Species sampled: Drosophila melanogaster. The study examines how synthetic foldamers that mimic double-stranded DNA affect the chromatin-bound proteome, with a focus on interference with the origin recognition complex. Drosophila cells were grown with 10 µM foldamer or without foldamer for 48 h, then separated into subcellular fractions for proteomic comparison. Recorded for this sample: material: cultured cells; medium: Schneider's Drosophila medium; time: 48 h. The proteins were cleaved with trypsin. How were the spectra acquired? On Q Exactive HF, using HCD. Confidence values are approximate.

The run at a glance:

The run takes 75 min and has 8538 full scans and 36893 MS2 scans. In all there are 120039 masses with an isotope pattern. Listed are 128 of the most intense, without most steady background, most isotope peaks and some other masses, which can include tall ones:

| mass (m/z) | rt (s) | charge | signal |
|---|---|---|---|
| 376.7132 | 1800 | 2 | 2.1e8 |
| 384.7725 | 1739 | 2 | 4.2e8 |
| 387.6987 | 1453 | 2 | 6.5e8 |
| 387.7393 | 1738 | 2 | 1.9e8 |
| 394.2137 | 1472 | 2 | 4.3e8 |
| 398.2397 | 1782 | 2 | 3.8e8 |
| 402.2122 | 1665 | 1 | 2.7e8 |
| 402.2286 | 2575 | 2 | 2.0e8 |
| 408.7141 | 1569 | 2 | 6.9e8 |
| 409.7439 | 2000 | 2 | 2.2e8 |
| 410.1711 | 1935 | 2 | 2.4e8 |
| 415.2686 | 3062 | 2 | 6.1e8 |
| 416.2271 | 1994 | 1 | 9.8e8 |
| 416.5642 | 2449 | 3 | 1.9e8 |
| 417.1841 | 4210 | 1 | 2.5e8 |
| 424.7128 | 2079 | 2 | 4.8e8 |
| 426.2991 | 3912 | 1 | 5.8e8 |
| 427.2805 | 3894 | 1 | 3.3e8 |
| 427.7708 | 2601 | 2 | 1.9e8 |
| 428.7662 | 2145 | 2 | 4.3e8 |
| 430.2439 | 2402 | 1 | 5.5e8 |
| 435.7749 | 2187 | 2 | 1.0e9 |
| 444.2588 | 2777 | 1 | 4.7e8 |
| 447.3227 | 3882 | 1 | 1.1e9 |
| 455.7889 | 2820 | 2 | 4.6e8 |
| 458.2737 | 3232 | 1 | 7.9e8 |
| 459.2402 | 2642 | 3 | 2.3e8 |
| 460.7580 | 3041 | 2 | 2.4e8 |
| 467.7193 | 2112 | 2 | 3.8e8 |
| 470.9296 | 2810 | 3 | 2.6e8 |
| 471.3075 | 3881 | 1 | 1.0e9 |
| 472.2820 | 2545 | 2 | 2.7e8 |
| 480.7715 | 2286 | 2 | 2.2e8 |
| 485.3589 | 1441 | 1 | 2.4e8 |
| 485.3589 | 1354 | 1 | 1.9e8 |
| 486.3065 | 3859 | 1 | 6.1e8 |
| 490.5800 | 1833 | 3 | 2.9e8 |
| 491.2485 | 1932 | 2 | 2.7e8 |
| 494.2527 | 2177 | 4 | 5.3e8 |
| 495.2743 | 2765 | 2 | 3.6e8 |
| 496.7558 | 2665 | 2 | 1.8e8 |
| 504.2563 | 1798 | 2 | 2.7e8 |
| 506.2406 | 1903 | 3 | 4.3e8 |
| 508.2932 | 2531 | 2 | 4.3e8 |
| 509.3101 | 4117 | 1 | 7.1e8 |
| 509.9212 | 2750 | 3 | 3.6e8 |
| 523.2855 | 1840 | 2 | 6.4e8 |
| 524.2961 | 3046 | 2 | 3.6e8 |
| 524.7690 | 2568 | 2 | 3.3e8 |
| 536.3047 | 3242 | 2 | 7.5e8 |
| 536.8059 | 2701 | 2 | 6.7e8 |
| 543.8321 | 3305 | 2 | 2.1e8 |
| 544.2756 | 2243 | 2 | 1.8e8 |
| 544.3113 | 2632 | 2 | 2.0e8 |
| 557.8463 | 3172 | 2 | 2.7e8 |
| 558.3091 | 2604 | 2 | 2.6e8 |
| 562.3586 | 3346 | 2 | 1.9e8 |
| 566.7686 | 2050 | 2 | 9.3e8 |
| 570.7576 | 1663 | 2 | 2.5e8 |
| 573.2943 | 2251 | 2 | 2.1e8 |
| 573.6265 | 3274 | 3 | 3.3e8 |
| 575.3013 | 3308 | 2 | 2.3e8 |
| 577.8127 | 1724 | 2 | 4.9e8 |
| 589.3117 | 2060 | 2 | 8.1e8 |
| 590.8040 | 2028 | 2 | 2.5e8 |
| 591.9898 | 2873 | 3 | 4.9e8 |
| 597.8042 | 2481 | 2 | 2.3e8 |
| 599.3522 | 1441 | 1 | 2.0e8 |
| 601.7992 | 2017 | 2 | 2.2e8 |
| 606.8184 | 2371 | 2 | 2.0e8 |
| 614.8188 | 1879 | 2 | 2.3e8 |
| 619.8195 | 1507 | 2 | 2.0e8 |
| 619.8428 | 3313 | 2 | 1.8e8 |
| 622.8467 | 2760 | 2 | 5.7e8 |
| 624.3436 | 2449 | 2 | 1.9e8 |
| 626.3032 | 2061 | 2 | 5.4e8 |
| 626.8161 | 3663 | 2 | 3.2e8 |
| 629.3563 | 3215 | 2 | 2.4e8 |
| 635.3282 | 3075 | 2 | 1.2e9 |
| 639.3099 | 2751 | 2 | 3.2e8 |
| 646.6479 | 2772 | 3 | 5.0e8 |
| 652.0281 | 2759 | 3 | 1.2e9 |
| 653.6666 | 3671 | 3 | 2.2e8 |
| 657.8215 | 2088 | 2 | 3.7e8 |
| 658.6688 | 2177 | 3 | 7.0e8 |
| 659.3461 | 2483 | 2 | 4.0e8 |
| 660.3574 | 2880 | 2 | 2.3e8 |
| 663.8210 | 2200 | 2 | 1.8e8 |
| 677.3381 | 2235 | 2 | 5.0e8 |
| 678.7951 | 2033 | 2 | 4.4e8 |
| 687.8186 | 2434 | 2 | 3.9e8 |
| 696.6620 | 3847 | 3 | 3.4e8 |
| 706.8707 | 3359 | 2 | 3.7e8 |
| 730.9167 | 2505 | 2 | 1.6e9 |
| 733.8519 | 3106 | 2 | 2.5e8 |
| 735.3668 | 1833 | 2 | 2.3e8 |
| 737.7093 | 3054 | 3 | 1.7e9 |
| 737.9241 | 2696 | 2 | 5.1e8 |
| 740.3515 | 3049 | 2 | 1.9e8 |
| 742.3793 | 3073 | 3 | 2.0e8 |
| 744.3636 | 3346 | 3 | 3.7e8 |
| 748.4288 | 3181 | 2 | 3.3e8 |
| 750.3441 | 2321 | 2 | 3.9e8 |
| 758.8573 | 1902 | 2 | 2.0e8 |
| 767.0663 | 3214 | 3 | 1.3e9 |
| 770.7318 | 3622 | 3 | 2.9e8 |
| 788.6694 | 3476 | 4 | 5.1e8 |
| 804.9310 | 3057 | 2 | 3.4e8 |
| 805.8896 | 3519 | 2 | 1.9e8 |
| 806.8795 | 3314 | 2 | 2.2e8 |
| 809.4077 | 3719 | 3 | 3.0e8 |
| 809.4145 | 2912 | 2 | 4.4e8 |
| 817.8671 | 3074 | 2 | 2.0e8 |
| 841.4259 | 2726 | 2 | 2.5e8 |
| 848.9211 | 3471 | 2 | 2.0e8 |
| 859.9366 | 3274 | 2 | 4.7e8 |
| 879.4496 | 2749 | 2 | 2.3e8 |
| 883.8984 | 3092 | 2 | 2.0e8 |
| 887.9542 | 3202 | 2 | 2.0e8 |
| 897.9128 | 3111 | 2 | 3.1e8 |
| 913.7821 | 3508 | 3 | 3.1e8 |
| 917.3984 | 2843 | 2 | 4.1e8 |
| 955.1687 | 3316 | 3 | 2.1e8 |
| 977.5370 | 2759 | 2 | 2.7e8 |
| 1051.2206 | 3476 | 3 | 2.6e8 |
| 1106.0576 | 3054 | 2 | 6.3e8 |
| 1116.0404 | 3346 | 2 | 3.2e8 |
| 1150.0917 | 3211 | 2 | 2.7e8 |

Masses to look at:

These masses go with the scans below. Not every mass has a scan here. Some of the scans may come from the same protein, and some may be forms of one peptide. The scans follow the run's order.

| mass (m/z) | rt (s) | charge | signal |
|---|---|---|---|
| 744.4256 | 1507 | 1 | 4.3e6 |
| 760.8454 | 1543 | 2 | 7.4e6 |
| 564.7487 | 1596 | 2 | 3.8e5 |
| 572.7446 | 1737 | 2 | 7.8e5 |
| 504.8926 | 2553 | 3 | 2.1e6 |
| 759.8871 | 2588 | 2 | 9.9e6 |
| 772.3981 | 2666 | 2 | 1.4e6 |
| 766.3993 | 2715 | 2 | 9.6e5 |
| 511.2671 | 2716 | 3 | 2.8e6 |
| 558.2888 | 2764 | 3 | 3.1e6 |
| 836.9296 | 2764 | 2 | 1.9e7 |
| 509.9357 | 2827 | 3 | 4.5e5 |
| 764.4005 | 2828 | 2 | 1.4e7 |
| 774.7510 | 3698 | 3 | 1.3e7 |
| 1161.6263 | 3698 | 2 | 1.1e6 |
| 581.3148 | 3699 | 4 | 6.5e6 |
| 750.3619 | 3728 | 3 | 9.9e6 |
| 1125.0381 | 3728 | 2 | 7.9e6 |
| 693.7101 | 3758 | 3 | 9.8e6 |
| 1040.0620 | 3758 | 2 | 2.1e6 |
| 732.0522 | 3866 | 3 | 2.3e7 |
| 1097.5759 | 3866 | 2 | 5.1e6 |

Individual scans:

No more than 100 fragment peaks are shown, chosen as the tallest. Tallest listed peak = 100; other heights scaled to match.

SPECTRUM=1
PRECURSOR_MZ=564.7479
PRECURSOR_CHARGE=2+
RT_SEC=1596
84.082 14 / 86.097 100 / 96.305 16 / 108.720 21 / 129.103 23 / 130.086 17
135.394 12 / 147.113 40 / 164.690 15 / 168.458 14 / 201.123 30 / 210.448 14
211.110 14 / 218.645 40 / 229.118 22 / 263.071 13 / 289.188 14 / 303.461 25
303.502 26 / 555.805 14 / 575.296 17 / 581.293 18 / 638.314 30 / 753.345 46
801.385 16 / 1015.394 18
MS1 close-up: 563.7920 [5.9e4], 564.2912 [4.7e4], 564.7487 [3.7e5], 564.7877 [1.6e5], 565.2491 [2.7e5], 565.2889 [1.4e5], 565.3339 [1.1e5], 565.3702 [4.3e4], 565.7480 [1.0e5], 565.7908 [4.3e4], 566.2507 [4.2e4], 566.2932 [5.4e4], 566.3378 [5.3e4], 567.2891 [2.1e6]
Marked peaks:
147.113: y1+
289.188: y3+
581.293: y5+
638.314: y6+
753.345: y7+
229.118: b2+
129.103: y1-H2O+
130.086: y1-NH3+
211.110: b2-H2O+
201.123: a2+
263.071: int(DM[+15.9949])
84.082: Imm-K-NH3
86.097: Imm-L/I
Likeliest peptide: IDM[+15.9949]DGYEAAK - 99%
Protein: Alanine--tRNA ligase, cytoplasmic (AlaRS, Q9VLM8)

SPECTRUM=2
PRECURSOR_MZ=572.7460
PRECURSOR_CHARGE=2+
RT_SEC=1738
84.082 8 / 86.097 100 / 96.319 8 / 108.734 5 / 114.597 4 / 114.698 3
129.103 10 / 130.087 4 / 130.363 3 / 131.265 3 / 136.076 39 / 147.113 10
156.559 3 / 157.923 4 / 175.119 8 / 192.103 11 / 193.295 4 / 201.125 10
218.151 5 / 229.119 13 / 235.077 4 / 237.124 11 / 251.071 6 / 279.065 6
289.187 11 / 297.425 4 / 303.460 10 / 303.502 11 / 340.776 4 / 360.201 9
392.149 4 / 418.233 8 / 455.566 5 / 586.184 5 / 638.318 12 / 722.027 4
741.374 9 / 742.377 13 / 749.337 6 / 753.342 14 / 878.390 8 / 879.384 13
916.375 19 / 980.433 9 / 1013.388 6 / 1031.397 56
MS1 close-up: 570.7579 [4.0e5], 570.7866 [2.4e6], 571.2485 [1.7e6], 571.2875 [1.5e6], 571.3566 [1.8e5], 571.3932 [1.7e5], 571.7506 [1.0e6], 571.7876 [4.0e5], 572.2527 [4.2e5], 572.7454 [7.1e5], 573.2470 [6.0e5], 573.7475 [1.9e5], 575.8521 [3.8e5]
Relative to scan 1, the neutral mass is about 16.00 Da heavier. The peaks in common include scan 1's b2+, y1+, y3+, y6+ and y7+.
Marked peaks:
147.113: y1+
218.151: y2+
289.187: y3+
418.233: y4+
638.318: y6+
753.342: y7+
916.375: y8+
1031.397: y9+
229.119: b2+
392.149: b3+
129.103: y1-H2O+
130.087: y1-NH3+
1013.388: y9-H2O+
201.125: a2+
251.071: int(DM[+31.9898]-CO)
279.065: int(DM[+31.9898])
84.082: Imm-K-NH3
86.097: Imm-L/I
136.076: Imm-Y
Likeliest peptide: IDM[+31.9898]DGYEAAK - 90%
Protein: Alanine--tRNA ligase, cytoplasmic (AlaRS, Q9VLM8)

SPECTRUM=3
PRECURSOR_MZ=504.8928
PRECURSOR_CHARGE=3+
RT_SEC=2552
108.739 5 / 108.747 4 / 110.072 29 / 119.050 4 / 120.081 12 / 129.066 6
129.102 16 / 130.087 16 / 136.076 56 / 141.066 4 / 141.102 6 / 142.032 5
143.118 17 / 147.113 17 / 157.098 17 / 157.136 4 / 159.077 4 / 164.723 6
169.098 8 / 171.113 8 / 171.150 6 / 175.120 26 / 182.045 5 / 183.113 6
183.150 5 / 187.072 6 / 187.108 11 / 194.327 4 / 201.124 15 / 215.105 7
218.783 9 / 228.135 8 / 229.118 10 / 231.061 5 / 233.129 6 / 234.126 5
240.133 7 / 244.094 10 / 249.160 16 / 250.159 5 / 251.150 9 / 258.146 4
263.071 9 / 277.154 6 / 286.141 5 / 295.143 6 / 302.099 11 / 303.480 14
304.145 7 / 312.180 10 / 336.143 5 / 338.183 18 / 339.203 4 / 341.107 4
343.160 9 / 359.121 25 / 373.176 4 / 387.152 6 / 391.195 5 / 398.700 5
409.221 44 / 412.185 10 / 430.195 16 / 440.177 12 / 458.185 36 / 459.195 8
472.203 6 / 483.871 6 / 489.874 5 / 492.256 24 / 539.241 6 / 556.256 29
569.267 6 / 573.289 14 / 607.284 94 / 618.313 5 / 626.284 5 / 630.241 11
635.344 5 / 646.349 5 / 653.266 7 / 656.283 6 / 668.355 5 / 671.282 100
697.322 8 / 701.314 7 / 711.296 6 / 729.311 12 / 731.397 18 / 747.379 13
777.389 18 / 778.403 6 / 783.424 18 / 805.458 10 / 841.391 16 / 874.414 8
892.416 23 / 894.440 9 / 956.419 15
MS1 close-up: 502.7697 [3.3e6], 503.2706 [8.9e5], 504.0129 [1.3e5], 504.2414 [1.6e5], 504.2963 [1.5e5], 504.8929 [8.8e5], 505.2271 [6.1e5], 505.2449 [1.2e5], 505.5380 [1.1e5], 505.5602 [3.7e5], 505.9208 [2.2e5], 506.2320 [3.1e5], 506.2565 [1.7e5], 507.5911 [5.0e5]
Marked peaks:
175.120: y1+
338.183: y2+
409.221: y3+
556.256: y4+
671.282: y5+
336.143: y5++
841.391: y7+
956.419: y8+
157.098: b2+
228.135: b3+
343.160: b4+
458.185: b5+
729.311: b8+
492.256: y4-CH4SO+
607.284: y5-CH4SO+
653.266: y5-H2O+
304.145: y5-CH4SO++
777.389: y7-CH4SO+
892.416: y8-CH4SO+
440.177: b5-H2O+
539.241: b6-H2O+
711.296: b8-H2O+
129.102: a2+
430.195: a5+
701.314: a8+
244.094: int(GAD)
286.141: int(DGI)
302.099: int(ADD)
359.121: int(GADD)
387.152: int(DVDG)
136.076: Imm-Y
Likeliest peptide: VGADDVDGIDM[+15.9949]AYR - 99%
Protein: Alanine--tRNA ligase, cytoplasmic (AlaRS, Q9VLM8)

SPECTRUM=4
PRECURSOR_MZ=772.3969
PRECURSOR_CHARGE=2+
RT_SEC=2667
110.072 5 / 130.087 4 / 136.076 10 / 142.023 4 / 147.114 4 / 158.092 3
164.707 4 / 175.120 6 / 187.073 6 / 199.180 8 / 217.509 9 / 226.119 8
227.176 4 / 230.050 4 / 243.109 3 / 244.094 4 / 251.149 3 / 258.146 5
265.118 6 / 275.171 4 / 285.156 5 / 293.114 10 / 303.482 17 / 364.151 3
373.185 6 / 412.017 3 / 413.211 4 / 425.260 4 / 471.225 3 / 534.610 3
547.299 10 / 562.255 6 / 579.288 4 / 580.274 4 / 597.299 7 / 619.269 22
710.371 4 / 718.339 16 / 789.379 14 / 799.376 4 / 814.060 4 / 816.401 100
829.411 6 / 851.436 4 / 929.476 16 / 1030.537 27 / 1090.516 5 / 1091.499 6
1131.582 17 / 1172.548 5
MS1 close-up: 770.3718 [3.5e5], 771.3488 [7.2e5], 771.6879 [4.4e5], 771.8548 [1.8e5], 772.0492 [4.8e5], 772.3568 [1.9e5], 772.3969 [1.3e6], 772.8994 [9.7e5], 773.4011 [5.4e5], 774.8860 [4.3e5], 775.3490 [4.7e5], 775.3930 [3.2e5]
Marked peaks:
175.120: y1+
547.299: y4+
816.401: y7+
929.476: y8+
1030.537: y9+
1131.582: y10+
285.156: b3+
413.211: b4+
158.092: y1-NH3+
799.376: y7-NH3+
597.299: b6-H2O+
243.109: int(NQ)
373.185: int(VAW[+15.9949])
Likeliest peptide: LGNQTTIPGDVAW[+15.9949]R - 70%; anything else - 30%
Protein: Alanine--tRNA ligase, cytoplasmic (AlaRS, Q9VLM8), if the peptide is right

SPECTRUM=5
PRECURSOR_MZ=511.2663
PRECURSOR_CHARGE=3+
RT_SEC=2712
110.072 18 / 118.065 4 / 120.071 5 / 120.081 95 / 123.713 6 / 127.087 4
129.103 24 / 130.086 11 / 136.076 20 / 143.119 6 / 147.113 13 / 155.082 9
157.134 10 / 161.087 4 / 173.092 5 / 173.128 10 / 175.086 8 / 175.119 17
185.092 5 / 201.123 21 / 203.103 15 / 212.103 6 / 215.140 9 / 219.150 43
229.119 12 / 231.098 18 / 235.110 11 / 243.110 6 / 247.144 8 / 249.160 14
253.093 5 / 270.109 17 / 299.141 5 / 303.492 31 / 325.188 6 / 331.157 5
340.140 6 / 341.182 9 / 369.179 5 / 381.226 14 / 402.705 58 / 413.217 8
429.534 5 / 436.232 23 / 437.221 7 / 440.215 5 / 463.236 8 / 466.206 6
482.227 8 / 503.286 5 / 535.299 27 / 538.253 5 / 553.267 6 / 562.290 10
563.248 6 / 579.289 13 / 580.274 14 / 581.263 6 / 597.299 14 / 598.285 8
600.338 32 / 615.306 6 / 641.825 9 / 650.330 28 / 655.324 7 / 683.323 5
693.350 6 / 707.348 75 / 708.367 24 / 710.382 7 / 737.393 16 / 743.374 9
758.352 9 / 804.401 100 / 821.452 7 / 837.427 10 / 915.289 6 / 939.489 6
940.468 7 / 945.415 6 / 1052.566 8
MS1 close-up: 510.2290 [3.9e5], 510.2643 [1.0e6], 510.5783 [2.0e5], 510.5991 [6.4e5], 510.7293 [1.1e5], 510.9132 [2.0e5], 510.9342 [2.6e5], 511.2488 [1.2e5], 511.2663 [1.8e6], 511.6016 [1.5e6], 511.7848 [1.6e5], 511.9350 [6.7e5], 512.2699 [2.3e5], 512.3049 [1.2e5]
Marked peaks:
175.119: y1+
436.232: y3+
535.299: y4+
650.330: y5+
707.348: y6+
804.401: y7+
402.705: y7++
413.217: b4+
615.306: b6+
597.299: b6-H2O+
598.285: b6-NH3+
710.382: b7-H2O+
143.119: a2+
270.109: int(PGD)
369.179: int(PGDV)
440.215: int(PGDVA)
Likeliest peptide: LGNQTTIPGDVAW[+3.9949]R - 90%
Protein: Alanine--tRNA ligase, cytoplasmic (AlaRS, Q9VLM8)

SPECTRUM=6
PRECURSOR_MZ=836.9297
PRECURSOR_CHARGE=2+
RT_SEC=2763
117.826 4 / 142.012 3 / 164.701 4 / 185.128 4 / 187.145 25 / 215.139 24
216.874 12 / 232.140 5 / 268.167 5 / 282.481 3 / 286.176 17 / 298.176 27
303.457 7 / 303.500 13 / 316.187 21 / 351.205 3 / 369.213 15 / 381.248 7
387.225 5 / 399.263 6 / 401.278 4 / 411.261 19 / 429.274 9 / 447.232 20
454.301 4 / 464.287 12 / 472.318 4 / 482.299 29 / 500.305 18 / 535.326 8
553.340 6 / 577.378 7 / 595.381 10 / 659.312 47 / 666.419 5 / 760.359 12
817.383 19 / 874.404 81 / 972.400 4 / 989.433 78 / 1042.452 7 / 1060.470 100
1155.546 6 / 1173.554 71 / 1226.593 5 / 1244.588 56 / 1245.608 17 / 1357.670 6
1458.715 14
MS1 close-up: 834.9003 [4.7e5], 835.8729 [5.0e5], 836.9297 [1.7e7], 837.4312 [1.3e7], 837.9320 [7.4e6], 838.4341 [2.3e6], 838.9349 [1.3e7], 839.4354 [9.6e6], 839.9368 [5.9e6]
Marked peaks:
232.140: y2+
447.232: y4+
659.312: y6+
760.359: y7+
817.383: y8+
874.404: y9+
989.433: y10+
1060.470: y11+
1173.554: y12+
1244.588: y13+
1357.670: y14+
1458.715: y15+
215.139: b2+
316.187: b3+
429.274: b4+
500.305: b5+
972.400: y10-NH3+
1042.452: y11-H2O+
1155.546: y12-H2O+
1226.593: y13-H2O+
298.176: b3-H2O+
411.261: b4-H2O+
482.299: b5-H2O+
595.381: b6-H2O+
666.419: b7-H2O+
187.145: a2+
401.278: a4+
472.318: a5+
185.128: int(IA)
268.167: int(TIA-H2O)
286.176: int(TIA)
399.263: int(ITIA)
Likeliest peptide: TITIALADGGTPDNTGR - 99%
Protein: Alanine--tRNA ligase, cytoplasmic (AlaRS, Q9VLM8)

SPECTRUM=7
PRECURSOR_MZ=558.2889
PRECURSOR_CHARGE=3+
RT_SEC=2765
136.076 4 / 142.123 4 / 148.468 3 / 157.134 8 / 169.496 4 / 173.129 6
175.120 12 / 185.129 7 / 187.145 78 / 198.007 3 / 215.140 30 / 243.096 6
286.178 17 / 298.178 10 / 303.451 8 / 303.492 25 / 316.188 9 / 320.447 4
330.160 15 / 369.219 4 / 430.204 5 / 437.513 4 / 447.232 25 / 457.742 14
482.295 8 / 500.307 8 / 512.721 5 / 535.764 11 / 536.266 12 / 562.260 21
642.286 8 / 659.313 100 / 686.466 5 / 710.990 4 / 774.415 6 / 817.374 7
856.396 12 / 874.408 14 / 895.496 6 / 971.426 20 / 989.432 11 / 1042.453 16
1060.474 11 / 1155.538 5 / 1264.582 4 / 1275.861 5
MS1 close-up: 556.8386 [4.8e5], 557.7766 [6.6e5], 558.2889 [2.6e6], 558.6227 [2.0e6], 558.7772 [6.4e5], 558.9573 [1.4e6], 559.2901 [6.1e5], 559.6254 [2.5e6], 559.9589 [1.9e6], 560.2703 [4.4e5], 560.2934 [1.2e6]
The same neutral mass as scan 6, at another charge and at about the same time. Recurring here: that scan's b2+, b3+, b5+, y4+, y6+, y9+, y10+ and y11+.
Marked peaks:
175.120: y1+
447.232: y4+
562.260: y5+
659.313: y6+
330.160: y6++
874.408: y9+
989.432: y10+
1060.474: y11+
215.140: b2+
316.188: b3+
500.307: b5+
430.204: y4-NH3+
642.286: y6-NH3+
856.396: y9-H2O+
971.426: y10-H2O+
1042.453: y11-H2O+
1155.538: y12-H2O+
298.178: b3-H2O+
482.295: b5-H2O+
895.496: b10-H2O+
187.145: a2+
157.134: int(IA-CO)
185.129: int(IA)
286.178: int(TIA)
Likeliest peptide: TITIALADGGTPDNTGR - 99%
Protein: Alanine--tRNA ligase, cytoplasmic (AlaRS, Q9VLM8)

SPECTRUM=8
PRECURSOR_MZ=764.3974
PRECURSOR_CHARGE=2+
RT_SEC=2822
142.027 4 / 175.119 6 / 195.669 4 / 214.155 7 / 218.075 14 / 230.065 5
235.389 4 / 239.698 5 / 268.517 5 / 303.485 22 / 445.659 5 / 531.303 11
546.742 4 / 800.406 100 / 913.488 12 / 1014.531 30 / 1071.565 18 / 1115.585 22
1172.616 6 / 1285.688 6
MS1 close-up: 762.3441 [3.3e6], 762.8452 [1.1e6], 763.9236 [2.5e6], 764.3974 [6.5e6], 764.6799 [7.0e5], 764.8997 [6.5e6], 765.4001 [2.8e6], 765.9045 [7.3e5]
Relative to scan 5, this peptide measures about 4.00 Da lighter. The peaks in common include that scan's y1+. Moved by the same mass: scan 5's y4+ to 531.303, y7+ to 800.406.
Marked peaks:
175.119: y1+
531.303: y4+
800.406: y7+
913.488: y8+
1014.531: y9+
1115.585: y10+
Likeliest peptide: LGNQTTIPGDVAWR - 90%
Protein: Alanine--tRNA ligase, cytoplasmic (AlaRS, Q9VLM8)

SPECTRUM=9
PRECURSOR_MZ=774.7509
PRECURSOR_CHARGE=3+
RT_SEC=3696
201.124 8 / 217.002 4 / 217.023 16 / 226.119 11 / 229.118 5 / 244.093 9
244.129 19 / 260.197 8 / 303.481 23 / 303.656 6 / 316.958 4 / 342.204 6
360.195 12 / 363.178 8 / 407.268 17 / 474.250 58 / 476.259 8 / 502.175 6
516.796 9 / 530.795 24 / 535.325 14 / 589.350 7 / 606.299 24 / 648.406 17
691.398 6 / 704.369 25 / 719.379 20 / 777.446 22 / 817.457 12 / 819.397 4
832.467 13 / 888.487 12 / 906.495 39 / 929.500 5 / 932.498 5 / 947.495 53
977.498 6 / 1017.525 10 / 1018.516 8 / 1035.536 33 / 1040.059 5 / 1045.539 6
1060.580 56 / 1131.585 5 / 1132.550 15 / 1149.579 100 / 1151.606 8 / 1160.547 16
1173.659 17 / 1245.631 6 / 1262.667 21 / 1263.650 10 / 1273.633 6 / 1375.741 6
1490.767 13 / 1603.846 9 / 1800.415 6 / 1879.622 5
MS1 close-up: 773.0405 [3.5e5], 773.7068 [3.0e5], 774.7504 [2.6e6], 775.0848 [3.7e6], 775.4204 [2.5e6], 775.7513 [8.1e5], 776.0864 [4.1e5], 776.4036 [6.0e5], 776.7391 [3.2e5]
Marked peaks:
260.197: y2+
407.268: y3+
535.325: y4+
648.406: y5+
777.446: y6+
906.495: y7+
1035.536: y8+
1149.579: y9+
1262.667: y10+
1375.741: y11+
1490.767: y12+
1603.846: y13+
1040.059: y17++
244.129: b2+
606.299: b5+
303.656: b5++
719.379: b6+
360.195: b6++
832.467: b7+
947.495: b8+
474.250: b8++
1060.580: b9+
530.795: b9++
1173.659: b10+
888.487: y7-H2O+
1017.525: y8-H2O+
1018.516: y8-NH3+
1132.550: y9-NH3+
1245.631: y10-NH3+
226.119: b2-H2O+
201.124: int(ID-CO)
229.118: int(ID)
244.093: int(NE)
342.204: int(IID)
363.178: int(PQH)
476.259: int(PQHI)
502.175: int(NEEE)
589.350: int(PQHII)
704.369: int(PQHIID)
Likeliest peptide: KDPQHIIDIINEEELQFLK - 99%
Protein: Alanine--tRNA ligase, cytoplasmic (AlaRS, Q9VLM8)

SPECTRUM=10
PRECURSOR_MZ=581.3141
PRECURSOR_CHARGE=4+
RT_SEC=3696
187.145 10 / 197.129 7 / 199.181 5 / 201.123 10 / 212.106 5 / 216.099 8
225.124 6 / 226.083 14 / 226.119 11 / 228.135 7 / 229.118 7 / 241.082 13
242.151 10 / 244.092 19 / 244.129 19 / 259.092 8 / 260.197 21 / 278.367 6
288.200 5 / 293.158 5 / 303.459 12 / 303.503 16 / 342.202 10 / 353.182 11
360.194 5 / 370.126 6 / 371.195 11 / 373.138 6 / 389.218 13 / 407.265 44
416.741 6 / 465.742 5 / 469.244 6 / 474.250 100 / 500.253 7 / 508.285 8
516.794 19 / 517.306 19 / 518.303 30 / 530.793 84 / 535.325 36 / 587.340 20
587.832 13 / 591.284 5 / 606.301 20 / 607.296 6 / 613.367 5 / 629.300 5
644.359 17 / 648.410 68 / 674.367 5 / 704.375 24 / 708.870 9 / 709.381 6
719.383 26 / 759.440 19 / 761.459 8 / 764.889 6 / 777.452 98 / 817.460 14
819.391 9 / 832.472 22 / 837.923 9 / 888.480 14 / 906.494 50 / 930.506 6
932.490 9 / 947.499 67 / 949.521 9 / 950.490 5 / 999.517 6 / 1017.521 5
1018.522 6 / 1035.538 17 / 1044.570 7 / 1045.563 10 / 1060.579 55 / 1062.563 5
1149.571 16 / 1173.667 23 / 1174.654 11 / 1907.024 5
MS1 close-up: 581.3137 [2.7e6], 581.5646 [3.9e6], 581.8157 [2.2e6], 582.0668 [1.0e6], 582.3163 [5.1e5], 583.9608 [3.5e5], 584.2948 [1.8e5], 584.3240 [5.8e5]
The same neutral mass as scan 9, in a different charge state and at about the same time. The peaks in common include scan 9's y2+, y3+, y4+, y5+, y6+, y7+, y8+ and y9+.
Marked peaks:
260.197: y2+
407.265: y3+
535.325: y4+
648.410: y5+
777.452: y6+
906.494: y7+
1035.538: y8+
1149.571: y9+
244.129: b2+
469.244: b4+
606.301: b5+
719.383: b6+
360.194: b6++
832.472: b7+
416.741: b7++
947.499: b8+
474.250: b8++
1060.579: b9+
530.793: b9++
1173.667: b10+
587.340: b10++
644.359: b11++
708.870: b12++
837.923: b14++
518.303: y4-NH3+
759.440: y6-H2O+
888.480: y7-H2O+
1017.521: y8-H2O+
1018.522: y8-NH3+
226.119: b2-H2O+
465.742: b8-NH3++
764.889: b13-NH3++
201.123: int(ID-CO)
216.099: int(NE-CO)
226.083: int(NE-H2O)
228.135: int(IN)
229.118: int(ID)
241.082: int(EE-H2O)
242.151: int(LQ)
244.092: int(NE)
259.092: int(EE)
342.202: int(IID)
353.182: int(ELQ-H2O)
371.195: int(ELQ)
373.138: int(NEE)
389.218: int(LQF)
704.375: int(PQHIID)
Likeliest peptide: KDPQHIIDIINEEELQFLK - 99%
Protein: Alanine--tRNA ligase, cytoplasmic (AlaRS, Q9VLM8)

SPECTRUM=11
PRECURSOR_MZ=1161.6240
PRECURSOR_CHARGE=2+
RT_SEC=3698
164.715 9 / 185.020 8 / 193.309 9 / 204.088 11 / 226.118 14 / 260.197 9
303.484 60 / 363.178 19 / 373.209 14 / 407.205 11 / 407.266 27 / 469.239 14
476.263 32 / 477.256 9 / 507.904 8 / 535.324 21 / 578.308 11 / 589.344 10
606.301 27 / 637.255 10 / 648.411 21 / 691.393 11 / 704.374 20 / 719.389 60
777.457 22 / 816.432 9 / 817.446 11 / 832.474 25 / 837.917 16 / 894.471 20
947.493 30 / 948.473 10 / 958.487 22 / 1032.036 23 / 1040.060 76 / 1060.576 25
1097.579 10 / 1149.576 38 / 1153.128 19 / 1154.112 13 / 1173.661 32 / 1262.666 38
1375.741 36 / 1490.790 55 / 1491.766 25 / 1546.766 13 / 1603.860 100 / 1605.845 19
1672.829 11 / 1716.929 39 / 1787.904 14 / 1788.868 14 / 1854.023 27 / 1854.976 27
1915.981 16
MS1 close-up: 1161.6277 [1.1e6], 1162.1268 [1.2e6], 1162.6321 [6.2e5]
The same neutral mass as scan 9, in a different charge state and at about the same time. The peaks in common include that scan's y5+, y6+, y9+, y10+, y11+, y12+, y13+ and y17++.
Marked peaks:
260.197: y2+
407.266: y3+
535.324: y4+
648.411: y5+
777.457: y6+
1149.576: y9+
1262.666: y10+
1375.741: y11+
1490.790: y12+
1603.860: y13+
1716.929: y14+
1854.023: y15+
1040.060: y17++
1097.579: y18++
469.239: b4+
606.301: b5+
719.389: b6+
832.474: b7+
947.493: b8+
1060.576: b9+
1173.661: b10+
837.917: b14++
1787.904: b15+
894.471: b15++
1915.981: b16+
958.487: b16++
1032.036: b17++
226.118: b2-H2O+
578.308: a5+
691.393: a6+
1153.128: precursor-NH3++
363.178: int(PQH)
476.263: int(PQHI)
589.344: int(PQHII)
704.374: int(PQHIID)
Likeliest peptide: KDPQHIIDIINEEELQFLK - 99%
Protein: Alanine--tRNA ligase, cytoplasmic (AlaRS, Q9VLM8)

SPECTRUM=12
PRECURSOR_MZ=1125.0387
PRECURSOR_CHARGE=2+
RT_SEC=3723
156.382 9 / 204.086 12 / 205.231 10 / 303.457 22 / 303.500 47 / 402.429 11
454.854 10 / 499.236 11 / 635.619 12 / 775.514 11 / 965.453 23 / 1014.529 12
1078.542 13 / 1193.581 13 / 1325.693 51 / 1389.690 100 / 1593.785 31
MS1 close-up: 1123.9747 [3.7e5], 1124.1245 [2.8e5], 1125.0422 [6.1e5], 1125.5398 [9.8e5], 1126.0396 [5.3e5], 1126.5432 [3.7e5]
Marked peaks:
965.453: y8+
1078.542: y9+
1193.581: y10+
1389.690: y12+
1593.785: y14+
1325.693: y12-CH4SO+
Likeliest peptide: LYDTYGFPVDLTQLM[+15.9949]AEEK - 90%
Protein: Alanine--tRNA ligase, cytoplasmic (AlaRS, Q9VLM8)

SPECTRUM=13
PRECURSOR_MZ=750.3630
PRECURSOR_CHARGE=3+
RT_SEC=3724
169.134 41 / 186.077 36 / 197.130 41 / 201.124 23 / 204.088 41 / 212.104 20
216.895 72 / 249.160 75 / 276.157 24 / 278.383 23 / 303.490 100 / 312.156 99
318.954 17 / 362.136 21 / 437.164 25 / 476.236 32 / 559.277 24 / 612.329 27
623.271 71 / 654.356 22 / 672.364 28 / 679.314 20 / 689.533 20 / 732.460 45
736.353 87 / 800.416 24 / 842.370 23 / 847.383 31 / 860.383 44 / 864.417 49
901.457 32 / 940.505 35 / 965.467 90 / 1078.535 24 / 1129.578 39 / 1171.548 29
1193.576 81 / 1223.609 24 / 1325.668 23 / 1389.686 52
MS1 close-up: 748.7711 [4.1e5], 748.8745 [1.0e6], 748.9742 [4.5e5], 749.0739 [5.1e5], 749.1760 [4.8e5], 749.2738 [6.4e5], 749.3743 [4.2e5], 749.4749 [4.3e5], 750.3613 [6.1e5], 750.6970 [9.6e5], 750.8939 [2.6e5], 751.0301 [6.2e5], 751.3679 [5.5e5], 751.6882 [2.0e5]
Same neutral mass as scan 12, in a different charge state and at about the same time. Recurring here: scan 12's y8+, y9+, y10+ and y12+.
Marked peaks:
276.157: y2+
476.236: y4+
623.271: y5+
736.353: y6+
864.417: y7+
965.467: y8+
1078.535: y9+
1193.576: y10+
1389.686: y12+
860.383: b7+
1171.548: b10+
559.277: y5-CH4SO+
800.416: y7-CH4SO+
847.383: y7-NH3+
1129.578: y10-CH4SO+
842.370: b7-H2O+
249.160: a2+
169.134: int(PV-CO)
197.130: int(PV)
312.156: int(PVD)
Likeliest peptide: LYDTYGFPVDLTQLM[+15.9949]AEEK - 99%
Protein: Alanine--tRNA ligase, cytoplasmic (AlaRS, Q9VLM8)

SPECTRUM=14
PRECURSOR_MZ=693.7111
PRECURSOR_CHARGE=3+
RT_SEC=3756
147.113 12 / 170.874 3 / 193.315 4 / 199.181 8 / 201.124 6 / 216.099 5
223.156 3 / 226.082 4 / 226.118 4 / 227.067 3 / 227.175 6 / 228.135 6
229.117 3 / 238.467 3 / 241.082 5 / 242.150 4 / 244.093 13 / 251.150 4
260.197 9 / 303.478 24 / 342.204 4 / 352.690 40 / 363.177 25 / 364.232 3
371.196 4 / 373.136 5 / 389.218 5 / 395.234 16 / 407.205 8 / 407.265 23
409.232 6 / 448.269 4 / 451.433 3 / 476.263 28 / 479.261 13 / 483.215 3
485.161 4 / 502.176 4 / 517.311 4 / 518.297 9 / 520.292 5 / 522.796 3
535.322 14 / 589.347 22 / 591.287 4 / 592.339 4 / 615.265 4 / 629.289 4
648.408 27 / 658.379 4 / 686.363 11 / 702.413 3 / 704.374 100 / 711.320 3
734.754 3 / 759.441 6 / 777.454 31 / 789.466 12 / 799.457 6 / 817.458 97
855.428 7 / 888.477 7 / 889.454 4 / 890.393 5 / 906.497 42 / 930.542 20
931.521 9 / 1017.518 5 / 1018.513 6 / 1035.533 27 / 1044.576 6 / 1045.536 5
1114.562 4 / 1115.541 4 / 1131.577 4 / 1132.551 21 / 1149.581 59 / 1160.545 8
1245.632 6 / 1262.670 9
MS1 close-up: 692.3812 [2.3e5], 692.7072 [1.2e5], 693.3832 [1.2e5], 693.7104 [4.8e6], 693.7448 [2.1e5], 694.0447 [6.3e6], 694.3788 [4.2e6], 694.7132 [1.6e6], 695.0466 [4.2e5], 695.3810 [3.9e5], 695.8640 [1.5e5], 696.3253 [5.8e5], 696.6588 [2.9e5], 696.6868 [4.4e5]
Against scan 10, this peptide measures about 243.12 Da lighter. Shared peaks include that scan's y2+, y3+, y4+, y5+, y6+, y7+, y8+ and y9+. Shifted by that mass, divided by the ion's charge: that scan's b5+ to 363.177 (b3+ here), b6+ to 476.263 (b4+ here), b7+ to 589.347 (b5+ here), b8+ to 704.374 (b6+ here), b8++ to 352.690 (b6++ here).
Marked peaks:
147.113: y1+
260.197: y2+
407.265: y3+
535.322: y4+
648.408: y5+
777.454: y6+
906.497: y7+
1035.533: y8+
1149.581: y9+
1262.670: y10+
226.118: b2+
363.177: b3+
476.263: b4+
589.347: b5+
704.374: b6+
352.690: b6++
817.458: b7+
409.232: b7++
930.542: b8+
1044.576: b9+
522.796: b9++
517.311: y4-H2O+
518.297: y4-NH3+
759.441: y6-H2O+
888.477: y7-H2O+
1017.518: y8-H2O+
1018.513: y8-NH3+
1131.577: y9-H2O+
1132.551: y9-NH3+
1245.632: y10-NH3+
686.363: b6-H2O+
448.269: a4+
789.466: a7+
199.181: int(II-CO)
201.124: int(ID-CO)
216.099: int(NE-CO)
223.156: int(HI-CO)
226.082: int(NE-H2O)
227.175: int(II)
228.135: int(IN)
229.117: int(ID)
242.150: int(LQ)
244.093: int(NE)
251.150: int(HI)
342.204: int(IID)
364.232: int(HII)
371.196: int(ELQ)
373.136: int(NEE)
389.218: int(LQF)
479.261: int(HIID)
502.176: int(NEEE)
Likeliest peptide: PQHIIDIINEEELQFLK - 99%
Protein: Alanine--tRNA ligase, cytoplasmic (AlaRS, Q9VLM8)

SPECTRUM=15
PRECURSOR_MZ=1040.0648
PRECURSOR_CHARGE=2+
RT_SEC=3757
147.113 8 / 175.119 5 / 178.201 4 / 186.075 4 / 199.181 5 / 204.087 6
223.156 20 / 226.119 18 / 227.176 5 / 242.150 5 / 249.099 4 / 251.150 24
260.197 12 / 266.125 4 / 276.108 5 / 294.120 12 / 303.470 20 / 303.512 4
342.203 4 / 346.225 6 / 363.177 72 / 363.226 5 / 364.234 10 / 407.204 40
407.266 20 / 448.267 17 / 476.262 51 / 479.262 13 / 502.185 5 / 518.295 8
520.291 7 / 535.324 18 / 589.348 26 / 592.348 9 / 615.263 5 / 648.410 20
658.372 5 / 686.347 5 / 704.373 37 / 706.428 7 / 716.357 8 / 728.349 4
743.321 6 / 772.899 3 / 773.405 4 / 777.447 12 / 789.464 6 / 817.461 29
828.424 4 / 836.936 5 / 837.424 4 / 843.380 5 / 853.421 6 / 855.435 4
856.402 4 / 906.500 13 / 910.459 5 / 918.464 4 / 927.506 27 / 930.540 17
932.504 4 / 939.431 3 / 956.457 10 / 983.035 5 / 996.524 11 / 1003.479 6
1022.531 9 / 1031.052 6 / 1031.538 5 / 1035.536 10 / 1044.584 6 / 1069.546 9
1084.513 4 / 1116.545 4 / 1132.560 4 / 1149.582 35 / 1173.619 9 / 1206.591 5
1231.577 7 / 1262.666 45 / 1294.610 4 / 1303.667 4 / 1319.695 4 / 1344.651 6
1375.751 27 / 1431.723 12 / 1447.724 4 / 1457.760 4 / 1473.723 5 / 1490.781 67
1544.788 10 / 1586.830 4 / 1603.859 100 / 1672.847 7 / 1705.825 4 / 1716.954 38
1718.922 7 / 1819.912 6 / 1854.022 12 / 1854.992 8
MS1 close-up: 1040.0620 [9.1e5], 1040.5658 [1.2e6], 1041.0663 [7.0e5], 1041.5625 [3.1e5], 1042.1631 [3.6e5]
The same neutral mass as scan 14, in a different charge state and at about the same time. Shared peaks include that scan's y3+, y4+, y5+, y6+, y7+, y8+, y9+ and y10+.
Marked peaks:
147.113: y1+
260.197: y2+
407.266: y3+
535.324: y4+
648.410: y5+
777.447: y6+
906.500: y7+
1035.536: y8+
1149.582: y9+
1262.666: y10+
1375.751: y11+
1490.781: y12+
1603.859: y13+
1716.954: y14+
1854.022: y15+
927.506: y15++
226.119: b2+
363.177: b3+
476.262: b4+
589.348: b5+
704.373: b6+
817.461: b7+
930.540: b8+
1044.584: b9+
1173.619: b10+
1431.723: b12+
716.357: b12++
1544.788: b13+
772.899: b13++
1672.847: b14+
836.936: b14++
1819.912: b15+
910.459: b15++
518.295: y4-NH3+
1132.560: y9-NH3+
1586.830: y13-NH3+
983.035: y16-NH3++
828.424: b14-NH3++
448.267: a4+
789.464: a7+
1031.052: precursor-H2O++
1031.538: precursor-NH3++
199.181: int(II-CO)
223.156: int(HI-CO)
227.176: int(II)
242.150: int(LQ)
251.150: int(HI)
266.125: int(QH)
342.203: int(IID)
364.234: int(HII)
479.262: int(HIID)
773.405: b13++ isotope
Likeliest peptide: PQHIIDIINEEELQFLK - 99%
Protein: Alanine--tRNA ligase, cytoplasmic (AlaRS, Q9VLM8)

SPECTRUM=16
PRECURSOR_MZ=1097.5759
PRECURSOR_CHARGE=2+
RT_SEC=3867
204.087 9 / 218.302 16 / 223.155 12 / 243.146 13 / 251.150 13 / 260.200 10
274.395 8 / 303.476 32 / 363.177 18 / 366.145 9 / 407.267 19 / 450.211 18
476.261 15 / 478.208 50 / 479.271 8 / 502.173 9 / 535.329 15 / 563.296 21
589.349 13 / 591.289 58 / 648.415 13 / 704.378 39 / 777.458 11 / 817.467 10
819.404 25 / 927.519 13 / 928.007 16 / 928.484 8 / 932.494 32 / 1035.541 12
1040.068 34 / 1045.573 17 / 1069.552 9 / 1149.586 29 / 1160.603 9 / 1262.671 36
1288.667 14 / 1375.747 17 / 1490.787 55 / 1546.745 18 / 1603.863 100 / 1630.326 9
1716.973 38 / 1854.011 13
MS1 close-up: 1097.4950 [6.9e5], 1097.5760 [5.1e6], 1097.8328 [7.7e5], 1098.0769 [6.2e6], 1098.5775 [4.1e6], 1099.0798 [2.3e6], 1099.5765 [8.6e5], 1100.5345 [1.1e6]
Relative to scan 15, this peptide measures about 115.02 Da heavier. Shared peaks include scan 15's y9+, y10+, y11+, y12+, y13+, y14+, y15+ and y15++. Moved by the same mass: scan 15's b3+ to 478.208 (b4+ here), b4+ to 591.289 (b5+ here), b5+ to 704.378 (b6+ here), b6+ to 819.404 (b7+ here), b7+ to 932.494 (b8+ here).
Marked peaks:
260.200: y2+
407.267: y3+
535.329: y4+
648.415: y5+
777.458: y6+
1035.541: y8+
1149.586: y9+
1262.671: y10+
1375.747: y11+
1490.787: y12+
1603.863: y13+
1716.973: y14+
1854.011: y15+
927.519: y15++
1040.068: y17++
478.208: b4+
591.289: b5+
704.378: b6+
819.404: b7+
932.494: b8+
1045.573: b9+
1288.667: b11+
1546.745: b13+
450.211: a4+
563.296: a5+
223.155: int(HI-CO)
251.150: int(HI)
363.177: int(PQH)
476.261: int(PQHI)
589.349: int(PQHII)
Likeliest peptide: DPQHIIDIINEEELQFLK - 99%
Protein: Alanine--tRNA ligase, cytoplasmic (AlaRS, Q9VLM8)

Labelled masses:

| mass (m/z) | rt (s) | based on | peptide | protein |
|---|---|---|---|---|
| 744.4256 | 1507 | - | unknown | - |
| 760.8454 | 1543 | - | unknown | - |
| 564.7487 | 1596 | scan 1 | IDM[+15.9949]DGYEAAK | AlaRS |
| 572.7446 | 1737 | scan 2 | IDM[+31.9898]DGYEAAK | AlaRS |
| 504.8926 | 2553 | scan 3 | VGADDVDGIDM[+15.9949]AYR | AlaRS |
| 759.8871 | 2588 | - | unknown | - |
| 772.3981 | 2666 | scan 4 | LGNQTTIPGDVAW[+15.9949]R (uncertain) | AlaRS, if the peptide is right |
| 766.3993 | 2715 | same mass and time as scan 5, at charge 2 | LGNQTTIPGDVAW[+3.9949]R | AlaRS |
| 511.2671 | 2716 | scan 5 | LGNQTTIPGDVAW[+3.9949]R | AlaRS |
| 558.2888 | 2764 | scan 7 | TITIALADGGTPDNTGR | AlaRS |
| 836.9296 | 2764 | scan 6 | TITIALADGGTPDNTGR | AlaRS |
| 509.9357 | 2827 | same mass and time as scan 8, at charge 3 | LGNQTTIPGDVAWR | AlaRS |
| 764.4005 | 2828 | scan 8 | LGNQTTIPGDVAWR | AlaRS |
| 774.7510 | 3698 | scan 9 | KDPQHIIDIINEEELQFLK | AlaRS |
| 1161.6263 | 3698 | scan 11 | KDPQHIIDIINEEELQFLK | AlaRS |
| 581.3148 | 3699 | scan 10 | KDPQHIIDIINEEELQFLK | AlaRS |
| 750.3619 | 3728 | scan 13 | LYDTYGFPVDLTQLM[+15.9949]AEEK | AlaRS |
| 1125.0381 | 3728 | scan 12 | LYDTYGFPVDLTQLM[+15.9949]AEEK | AlaRS |
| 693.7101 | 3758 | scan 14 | PQHIIDIINEEELQFLK | AlaRS |
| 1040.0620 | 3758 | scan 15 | PQHIIDIINEEELQFLK | AlaRS |
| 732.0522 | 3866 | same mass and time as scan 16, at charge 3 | DPQHIIDIINEEELQFLK | AlaRS |
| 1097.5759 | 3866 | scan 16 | DPQHIIDIINEEELQFLK | AlaRS |

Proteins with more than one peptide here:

- Scans 1, 2, 3, 5, 6, 7, 8, 9, 10, 11, 12, 13, 14, 15 and 16: 8 peptides of Alanine--tRNA ligase, cytoplasmic (AlaRS, Q9VLM8). These scans cover residues 282-295, 303-319, 365-383, 399-431 and 435-444 of its 966 residues. Scan 4 may belong here too.